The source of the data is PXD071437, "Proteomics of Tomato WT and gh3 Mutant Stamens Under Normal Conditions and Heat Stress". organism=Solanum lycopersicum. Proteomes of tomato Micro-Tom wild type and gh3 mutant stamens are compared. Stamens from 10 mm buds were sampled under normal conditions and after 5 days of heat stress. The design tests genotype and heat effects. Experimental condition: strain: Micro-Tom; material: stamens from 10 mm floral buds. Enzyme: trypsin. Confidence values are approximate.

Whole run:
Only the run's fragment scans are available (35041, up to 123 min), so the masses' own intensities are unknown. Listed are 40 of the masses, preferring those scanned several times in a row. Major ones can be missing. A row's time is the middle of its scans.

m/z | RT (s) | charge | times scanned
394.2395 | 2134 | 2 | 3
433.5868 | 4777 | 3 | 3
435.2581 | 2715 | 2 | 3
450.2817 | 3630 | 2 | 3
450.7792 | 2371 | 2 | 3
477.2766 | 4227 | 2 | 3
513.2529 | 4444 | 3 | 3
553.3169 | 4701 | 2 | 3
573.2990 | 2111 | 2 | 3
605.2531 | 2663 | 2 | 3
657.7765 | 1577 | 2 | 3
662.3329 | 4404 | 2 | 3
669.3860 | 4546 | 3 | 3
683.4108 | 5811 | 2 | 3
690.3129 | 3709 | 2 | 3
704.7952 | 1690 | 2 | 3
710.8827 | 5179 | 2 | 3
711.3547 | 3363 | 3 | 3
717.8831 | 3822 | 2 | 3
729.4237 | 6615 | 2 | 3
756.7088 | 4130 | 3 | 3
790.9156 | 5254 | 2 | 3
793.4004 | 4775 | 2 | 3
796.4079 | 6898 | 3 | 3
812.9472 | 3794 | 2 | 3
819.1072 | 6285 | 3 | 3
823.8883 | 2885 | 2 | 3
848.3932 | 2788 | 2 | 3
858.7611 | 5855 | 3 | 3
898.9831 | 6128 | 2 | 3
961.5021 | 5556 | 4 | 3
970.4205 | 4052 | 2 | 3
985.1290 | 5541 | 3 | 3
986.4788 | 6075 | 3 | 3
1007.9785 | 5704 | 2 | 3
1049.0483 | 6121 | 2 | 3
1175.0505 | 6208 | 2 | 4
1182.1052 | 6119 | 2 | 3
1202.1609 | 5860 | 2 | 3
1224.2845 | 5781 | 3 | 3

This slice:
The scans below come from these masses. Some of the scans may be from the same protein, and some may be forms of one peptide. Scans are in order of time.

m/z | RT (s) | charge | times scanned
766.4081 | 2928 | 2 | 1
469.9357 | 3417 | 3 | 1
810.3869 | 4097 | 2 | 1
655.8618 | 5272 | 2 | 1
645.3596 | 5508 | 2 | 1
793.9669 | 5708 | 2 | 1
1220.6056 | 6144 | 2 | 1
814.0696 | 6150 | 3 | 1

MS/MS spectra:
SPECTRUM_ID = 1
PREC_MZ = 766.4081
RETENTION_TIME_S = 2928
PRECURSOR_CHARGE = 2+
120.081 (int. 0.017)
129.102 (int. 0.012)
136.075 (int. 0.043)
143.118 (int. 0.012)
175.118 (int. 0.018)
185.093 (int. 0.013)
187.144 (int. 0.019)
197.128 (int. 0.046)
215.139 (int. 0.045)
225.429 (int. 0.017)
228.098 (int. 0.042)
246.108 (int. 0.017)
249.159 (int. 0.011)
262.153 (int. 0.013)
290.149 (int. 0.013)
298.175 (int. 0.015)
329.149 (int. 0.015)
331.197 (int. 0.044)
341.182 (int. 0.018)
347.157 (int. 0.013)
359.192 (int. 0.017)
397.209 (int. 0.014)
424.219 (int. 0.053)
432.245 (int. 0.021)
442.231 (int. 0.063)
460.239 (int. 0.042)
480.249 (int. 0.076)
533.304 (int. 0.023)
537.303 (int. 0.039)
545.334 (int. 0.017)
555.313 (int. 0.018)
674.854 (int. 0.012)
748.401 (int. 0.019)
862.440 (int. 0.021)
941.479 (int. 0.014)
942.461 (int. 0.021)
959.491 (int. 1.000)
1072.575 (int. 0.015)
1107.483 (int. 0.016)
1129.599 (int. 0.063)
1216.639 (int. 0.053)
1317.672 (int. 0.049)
Fragment matches:
* 175.118 = y1 +R
* 262.153 = y2 +S
* 533.304 = y5 +SLA
* 748.401 = y7 +SQ
* 862.440 = y8 +N
* 959.491 = y9 +P
* 480.249 = y9^2
* 1072.575 = y10 +I
* 1129.599 = y11 +G
* 1216.639 = y12 +S
* 1317.672 = y13 +T
* 215.139 = b2 +LT
* 460.239 = b5 +TSG
* 941.479 = y9-18
* 942.461 = y9-17
* 197.128 = b2-18
* 298.175 = b3-18
* 442.231 = b5-18
* 555.313 = b6-18
* 187.144 = a2
* 432.245 = a5
* 228.098 = int. TSG-18
* 246.108 = int. TSG
* 347.157 = int. TTSG
* 359.192 = int. TSGI
Best match: LTTSGIPNSQSLASR, 0.99
Protein: Protein transport protein Sec24-like At3g07100 (A0A3Q7F833)

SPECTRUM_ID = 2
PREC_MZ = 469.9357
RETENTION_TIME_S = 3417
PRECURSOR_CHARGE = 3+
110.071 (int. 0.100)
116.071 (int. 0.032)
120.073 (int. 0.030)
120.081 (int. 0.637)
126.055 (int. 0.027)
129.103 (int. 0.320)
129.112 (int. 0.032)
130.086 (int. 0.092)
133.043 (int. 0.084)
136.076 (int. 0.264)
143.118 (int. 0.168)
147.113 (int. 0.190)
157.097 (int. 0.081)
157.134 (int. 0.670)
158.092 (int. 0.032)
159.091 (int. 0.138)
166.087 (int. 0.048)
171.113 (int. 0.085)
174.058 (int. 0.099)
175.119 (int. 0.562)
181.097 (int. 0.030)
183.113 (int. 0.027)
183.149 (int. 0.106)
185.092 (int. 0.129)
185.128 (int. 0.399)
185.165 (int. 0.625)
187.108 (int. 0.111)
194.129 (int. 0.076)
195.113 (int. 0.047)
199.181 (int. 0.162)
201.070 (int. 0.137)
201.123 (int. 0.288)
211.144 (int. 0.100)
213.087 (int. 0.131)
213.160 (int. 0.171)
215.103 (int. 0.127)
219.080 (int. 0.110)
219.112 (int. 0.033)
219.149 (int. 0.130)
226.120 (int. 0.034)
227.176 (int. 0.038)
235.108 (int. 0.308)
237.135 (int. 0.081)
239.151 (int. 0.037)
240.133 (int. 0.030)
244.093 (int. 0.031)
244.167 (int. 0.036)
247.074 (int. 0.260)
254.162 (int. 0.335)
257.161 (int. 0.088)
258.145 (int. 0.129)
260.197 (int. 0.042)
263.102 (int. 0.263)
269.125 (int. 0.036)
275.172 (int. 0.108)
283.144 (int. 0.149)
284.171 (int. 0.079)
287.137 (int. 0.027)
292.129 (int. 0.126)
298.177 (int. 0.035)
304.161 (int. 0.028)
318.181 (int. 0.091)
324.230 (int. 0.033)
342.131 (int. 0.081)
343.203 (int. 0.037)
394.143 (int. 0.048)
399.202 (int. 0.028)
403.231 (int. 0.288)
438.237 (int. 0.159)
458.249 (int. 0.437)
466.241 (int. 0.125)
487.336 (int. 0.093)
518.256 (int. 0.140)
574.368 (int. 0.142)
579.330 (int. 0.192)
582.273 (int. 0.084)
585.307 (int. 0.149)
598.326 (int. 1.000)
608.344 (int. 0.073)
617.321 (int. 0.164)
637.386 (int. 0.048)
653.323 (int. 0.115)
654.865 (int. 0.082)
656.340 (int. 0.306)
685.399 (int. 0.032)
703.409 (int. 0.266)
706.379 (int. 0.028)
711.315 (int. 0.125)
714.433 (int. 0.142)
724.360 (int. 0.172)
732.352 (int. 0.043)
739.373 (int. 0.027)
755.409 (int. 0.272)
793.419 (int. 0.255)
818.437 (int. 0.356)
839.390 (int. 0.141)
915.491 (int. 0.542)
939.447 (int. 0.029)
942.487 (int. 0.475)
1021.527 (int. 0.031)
Fragment matches:
* 175.119 = y1 +R
* 304.161 = y2 +E
* 403.231 = y3 +V
* 518.256 = y4 +D
* 617.321 = y5 +V
* 732.352 = y6 +D
* 942.487 = y8 +PI
* 598.326 = y10^2 +PR
* 654.865 = y11^2 +L
* 213.160 = b2 +VL
* 158.092 = y1-17
* 287.137 = y2-17
* 608.344 = b11-18^2
* 185.165 = a2
* 129.112 = imm. R
Best match: VLPRPIDVDVER, 0.99
Protein: Protein transport protein Sec24-like At3g07100 (A0A3Q7F833)

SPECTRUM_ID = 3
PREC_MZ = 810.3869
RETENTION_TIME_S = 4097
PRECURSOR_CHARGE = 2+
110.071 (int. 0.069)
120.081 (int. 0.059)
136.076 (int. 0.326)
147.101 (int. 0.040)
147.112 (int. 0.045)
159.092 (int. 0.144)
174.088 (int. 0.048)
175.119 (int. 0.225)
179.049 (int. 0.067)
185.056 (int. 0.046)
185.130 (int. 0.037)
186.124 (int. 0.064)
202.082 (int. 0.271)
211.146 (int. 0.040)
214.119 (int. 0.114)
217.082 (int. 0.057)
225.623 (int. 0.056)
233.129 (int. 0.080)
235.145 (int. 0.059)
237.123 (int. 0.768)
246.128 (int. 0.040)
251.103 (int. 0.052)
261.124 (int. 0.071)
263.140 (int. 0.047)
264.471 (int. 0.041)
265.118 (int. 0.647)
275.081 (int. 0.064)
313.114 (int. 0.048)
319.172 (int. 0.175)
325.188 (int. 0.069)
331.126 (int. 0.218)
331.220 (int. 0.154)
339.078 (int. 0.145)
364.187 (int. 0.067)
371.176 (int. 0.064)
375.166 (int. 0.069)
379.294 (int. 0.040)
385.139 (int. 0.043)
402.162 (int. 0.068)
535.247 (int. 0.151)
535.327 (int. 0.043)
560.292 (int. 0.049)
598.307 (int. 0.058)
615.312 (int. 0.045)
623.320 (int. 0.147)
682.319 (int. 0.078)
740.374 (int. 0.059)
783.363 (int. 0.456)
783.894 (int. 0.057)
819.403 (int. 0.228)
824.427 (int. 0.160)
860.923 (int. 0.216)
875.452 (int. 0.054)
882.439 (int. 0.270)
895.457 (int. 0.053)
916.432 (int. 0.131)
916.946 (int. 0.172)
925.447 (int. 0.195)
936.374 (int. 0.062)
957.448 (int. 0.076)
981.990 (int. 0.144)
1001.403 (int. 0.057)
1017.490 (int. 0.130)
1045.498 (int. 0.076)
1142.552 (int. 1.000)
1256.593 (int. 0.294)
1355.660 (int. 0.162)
Fragment matches:
* 175.119 = y1 +R
* 319.172 = y3 +SG
* 535.247 = y5 +TD
* 682.319 = y6 +F
* 783.363 = y7 +T
* 882.439 = y8 +V
* 1045.498 = y9 +Y
* 1142.552 = y10 +P
* 1256.593 = y11 +N
* 1355.660 = y12 +V
* 265.118 = b2 +TY
* 364.187 = b3 +V
* 819.403 = b7-18
* 237.123 = a2
* 186.124 = int. VN-28
* 214.119 = int. VN
* 217.082 = int. TD
* 233.129 = int. PY-28
* 235.145 = int. YV-28
* 261.124 = int. PY
* 263.140 = int. YV
* 375.166 = int. NPY
* 120.081 = imm. F
* 136.076 = imm. Y
Best match: TYVNPYVTFTDSGR, 0.99
Protein: Protein transport protein Sec24-like At3g07100 (A0A3Q7F833)

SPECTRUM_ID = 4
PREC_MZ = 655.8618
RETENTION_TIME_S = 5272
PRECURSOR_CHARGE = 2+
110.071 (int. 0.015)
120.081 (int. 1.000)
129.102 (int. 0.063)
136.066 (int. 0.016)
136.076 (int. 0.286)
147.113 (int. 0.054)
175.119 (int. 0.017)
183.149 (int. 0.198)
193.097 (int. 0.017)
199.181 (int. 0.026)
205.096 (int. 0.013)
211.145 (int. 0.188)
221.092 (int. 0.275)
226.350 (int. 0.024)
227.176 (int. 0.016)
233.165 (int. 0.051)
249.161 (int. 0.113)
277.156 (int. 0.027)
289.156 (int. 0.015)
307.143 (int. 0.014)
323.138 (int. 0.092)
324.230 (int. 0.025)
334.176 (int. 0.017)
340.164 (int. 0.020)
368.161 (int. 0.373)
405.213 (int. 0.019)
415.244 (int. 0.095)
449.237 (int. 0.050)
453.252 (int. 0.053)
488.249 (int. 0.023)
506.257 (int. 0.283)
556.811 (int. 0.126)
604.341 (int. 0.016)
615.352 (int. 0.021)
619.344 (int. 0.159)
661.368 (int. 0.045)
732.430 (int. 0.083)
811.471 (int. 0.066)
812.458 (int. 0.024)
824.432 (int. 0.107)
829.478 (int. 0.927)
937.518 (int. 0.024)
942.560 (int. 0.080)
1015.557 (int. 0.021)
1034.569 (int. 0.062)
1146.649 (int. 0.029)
Fragment matches:
* 147.113 = y1 +K
* 307.143 = y2 +C(cam)
* 661.368 = y6
* 824.432 = y7 +Y
* 937.518 = y8 +L
* 1034.569 = y9 +P
* 277.156 = b2 +YL
* 129.102 = y1-18
* 249.161 = a2
* 136.076 = imm. Y
Best match: YLPLYGLALC(cam)K, 0.90
Protein: Protein transport protein Sec24-like At3g07100 (A0A3Q7F833)
Apparently also in the isolation window: YGFLPLIGGGSTK (2+), giving b2 221.092, b3 368.161, y5 449.237, y6 506.257, y7 619.344, y9 829.478, y10 942.560, y12 1146.649

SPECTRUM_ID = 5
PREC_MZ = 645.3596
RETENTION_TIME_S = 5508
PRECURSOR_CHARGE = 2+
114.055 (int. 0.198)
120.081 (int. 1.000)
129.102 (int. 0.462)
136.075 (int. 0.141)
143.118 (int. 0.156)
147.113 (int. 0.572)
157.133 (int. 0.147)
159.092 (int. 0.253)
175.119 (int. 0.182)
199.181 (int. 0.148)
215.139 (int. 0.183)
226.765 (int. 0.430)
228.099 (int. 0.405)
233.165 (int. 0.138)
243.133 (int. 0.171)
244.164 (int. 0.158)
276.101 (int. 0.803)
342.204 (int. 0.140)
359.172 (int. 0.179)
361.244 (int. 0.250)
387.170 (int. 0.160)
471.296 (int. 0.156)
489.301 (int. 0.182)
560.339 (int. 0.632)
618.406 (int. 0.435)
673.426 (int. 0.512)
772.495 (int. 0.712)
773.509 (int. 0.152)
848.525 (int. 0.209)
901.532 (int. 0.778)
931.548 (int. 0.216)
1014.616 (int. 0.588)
Fragment matches:
* 147.113 = y1 +K
* 361.244 = y3 +TI
* 489.301 = y4 +Q
* 560.339 = y5 +A
* 673.426 = y6 +L
* 772.495 = y7 +V
* 901.532 = y8 +E
* 1014.616 = y9 +L
* 276.101 = b3 +SGM
* 129.102 = y1-18
* 471.296 = y4-18
* 215.139 = int. TI
* 243.133 = int. LE
* 342.204 = int. LEV
Best match: SGMLEVLAQTIK, 0.99
Protein: Protein transport protein Sec24-like At3g07100 (A0A3Q7F833)

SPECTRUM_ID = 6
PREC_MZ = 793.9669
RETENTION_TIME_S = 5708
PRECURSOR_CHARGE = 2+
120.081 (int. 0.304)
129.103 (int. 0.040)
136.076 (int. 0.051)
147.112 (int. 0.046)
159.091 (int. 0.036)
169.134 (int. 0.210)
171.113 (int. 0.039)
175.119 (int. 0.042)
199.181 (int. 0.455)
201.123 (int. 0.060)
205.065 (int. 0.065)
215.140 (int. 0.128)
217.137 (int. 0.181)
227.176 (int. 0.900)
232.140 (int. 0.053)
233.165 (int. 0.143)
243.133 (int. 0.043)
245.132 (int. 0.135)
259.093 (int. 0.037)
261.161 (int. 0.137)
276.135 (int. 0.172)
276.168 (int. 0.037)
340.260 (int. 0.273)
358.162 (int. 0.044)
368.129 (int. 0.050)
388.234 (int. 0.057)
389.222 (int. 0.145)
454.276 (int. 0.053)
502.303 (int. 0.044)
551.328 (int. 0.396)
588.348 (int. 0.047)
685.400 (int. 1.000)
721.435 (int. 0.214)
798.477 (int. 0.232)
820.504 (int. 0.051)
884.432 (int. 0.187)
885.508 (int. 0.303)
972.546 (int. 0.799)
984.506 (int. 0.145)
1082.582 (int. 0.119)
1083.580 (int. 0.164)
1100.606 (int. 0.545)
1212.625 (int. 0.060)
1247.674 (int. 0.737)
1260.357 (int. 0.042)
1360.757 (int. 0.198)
Fragment matches:
* 175.119 = y1 +R
* 232.140 = y2 +G
* 388.234 = y4 +GV
* 588.348 = y6 +SL
* 685.400 = y7 +P
* 798.477 = y8 +L
* 885.508 = y9 +S
* 972.546 = y10 +S
* 1100.606 = y11 +Q
* 1247.674 = y12 +F
* 1360.757 = y13 +I
* 227.176 = b2 +LL
* 340.260 = b3 +I
* 1083.580 = y11-17
* 199.181 = a2
* 171.113 = int. LG
* 201.123 = int. SL
* 233.165 = int. IF-28
* 261.161 = int. IF
* 276.135 = int. FQ
* 389.222 = int. IFQ
* 502.303 = int. LIFQ
* 120.081 = imm. F
Best match: LLIFQSSLPSLGVGR, 0.99
Protein: Protein transport protein Sec24-like At3g07100 (A0A3Q7F833)

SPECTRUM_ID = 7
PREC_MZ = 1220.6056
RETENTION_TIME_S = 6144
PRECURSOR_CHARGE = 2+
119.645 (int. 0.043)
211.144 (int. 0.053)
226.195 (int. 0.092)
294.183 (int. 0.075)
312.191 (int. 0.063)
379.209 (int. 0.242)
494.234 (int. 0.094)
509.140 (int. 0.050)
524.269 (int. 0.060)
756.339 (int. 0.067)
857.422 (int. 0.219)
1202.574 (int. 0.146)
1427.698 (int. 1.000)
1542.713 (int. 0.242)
Fragment matches:
* 379.209 = y3 +GFR
* 494.234 = y4 +D
* 756.339 = y6 +FD
* 1202.574 = y10
* 1427.698 = y12 +PQ
* 1542.713 = y13 +D
* 211.144 = int. PL
* 294.183 = int. PLT-18
* 312.191 = int. PLT
Best match: GVPLTTESLDPQGLYLFDDGFR, 0.90
Protein: Protein transport protein Sec24-like At3g07100 (A0A3Q7F833)

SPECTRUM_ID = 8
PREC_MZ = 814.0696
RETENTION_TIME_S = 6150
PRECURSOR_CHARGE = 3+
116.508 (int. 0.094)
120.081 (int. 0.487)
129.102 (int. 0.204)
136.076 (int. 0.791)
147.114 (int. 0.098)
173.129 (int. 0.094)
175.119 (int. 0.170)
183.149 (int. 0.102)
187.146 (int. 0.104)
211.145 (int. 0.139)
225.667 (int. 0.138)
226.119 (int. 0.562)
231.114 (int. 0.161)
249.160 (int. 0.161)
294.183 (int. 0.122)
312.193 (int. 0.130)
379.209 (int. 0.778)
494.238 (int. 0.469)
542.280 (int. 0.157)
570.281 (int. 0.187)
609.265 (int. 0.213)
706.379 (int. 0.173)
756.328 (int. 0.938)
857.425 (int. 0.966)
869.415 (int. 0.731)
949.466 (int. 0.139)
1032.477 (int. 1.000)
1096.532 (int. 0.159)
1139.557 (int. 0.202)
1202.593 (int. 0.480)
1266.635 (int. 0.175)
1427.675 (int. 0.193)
The same neutral mass as scan 7, in a different charge state and at about the same time. Shared peaks include that scan's y3, y4, y6, y10 and y12.
Fragment matches:
* 175.119 = y1 +R
* 379.209 = y3 +GF
* 494.238 = y4 +D
* 609.265 = y5 +D
* 756.328 = y6 +F
* 869.415 = y7 +L
* 1032.477 = y8 +Y
* 1202.593 = y10 +GL
* 1427.675 = y12 +PQ
* 129.102 = a2
* 183.149 = int. PL-28
* 211.145 = int. PL
* 226.119 = int. PQ
* 294.183 = int. PLT-18
* 312.193 = int. PLT
* 542.280 = int. PLTTE
* 120.081 = imm. F
* 136.076 = imm. Y
Best match: GVPLTTESLDPQGLYLFDDGFR, 0.90
Protein: Protein transport protein Sec24-like At3g07100 (A0A3Q7F833)
Apparently also in the isolation window: FTLGLFENPLADYK (2+), giving y1 147.114, y6 706.379, y8 949.466, y9 1096.532, y11 1266.635

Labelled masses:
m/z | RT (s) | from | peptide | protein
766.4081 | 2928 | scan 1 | LTTSGIPNSQSLASR | Protein transport protein Sec24-like At3g07100 (A0A3Q7F833)
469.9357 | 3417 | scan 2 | VLPRPIDVDVER | Protein transport protein Sec24-like At3g07100 (A0A3Q7F833)
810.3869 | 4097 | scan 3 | TYVNPYVTFTDSGR | Protein transport protein Sec24-like At3g07100 (A0A3Q7F833)
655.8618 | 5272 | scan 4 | YLPLYGLALC(cam)K | Protein transport protein Sec24-like At3g07100 (A0A3Q7F833)
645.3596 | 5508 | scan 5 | SGMLEVLAQTIK | Protein transport protein Sec24-like At3g07100 (A0A3Q7F833)
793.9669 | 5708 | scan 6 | LLIFQSSLPSLGVGR | Protein transport protein Sec24-like At3g07100 (A0A3Q7F833)
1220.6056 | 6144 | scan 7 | GVPLTTESLDPQGLYLFDDGFR | Protein transport protein Sec24-like At3g07100 (A0A3Q7F833)
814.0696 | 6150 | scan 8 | GVPLTTESLDPQGLYLFDDGFR | Protein transport protein Sec24-like At3g07100 (A0A3Q7F833)

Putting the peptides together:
- Scans 1, 2, 3, 4, 5, 6, 7 and 8: 7 peptides of Protein transport protein Sec24-like At3g07100 (A0A3Q7F833). These scans cover residues 306-317, 335-349, 388-401, 473-484, 588-602, 853-863 and 925-946 of its 1083 residues.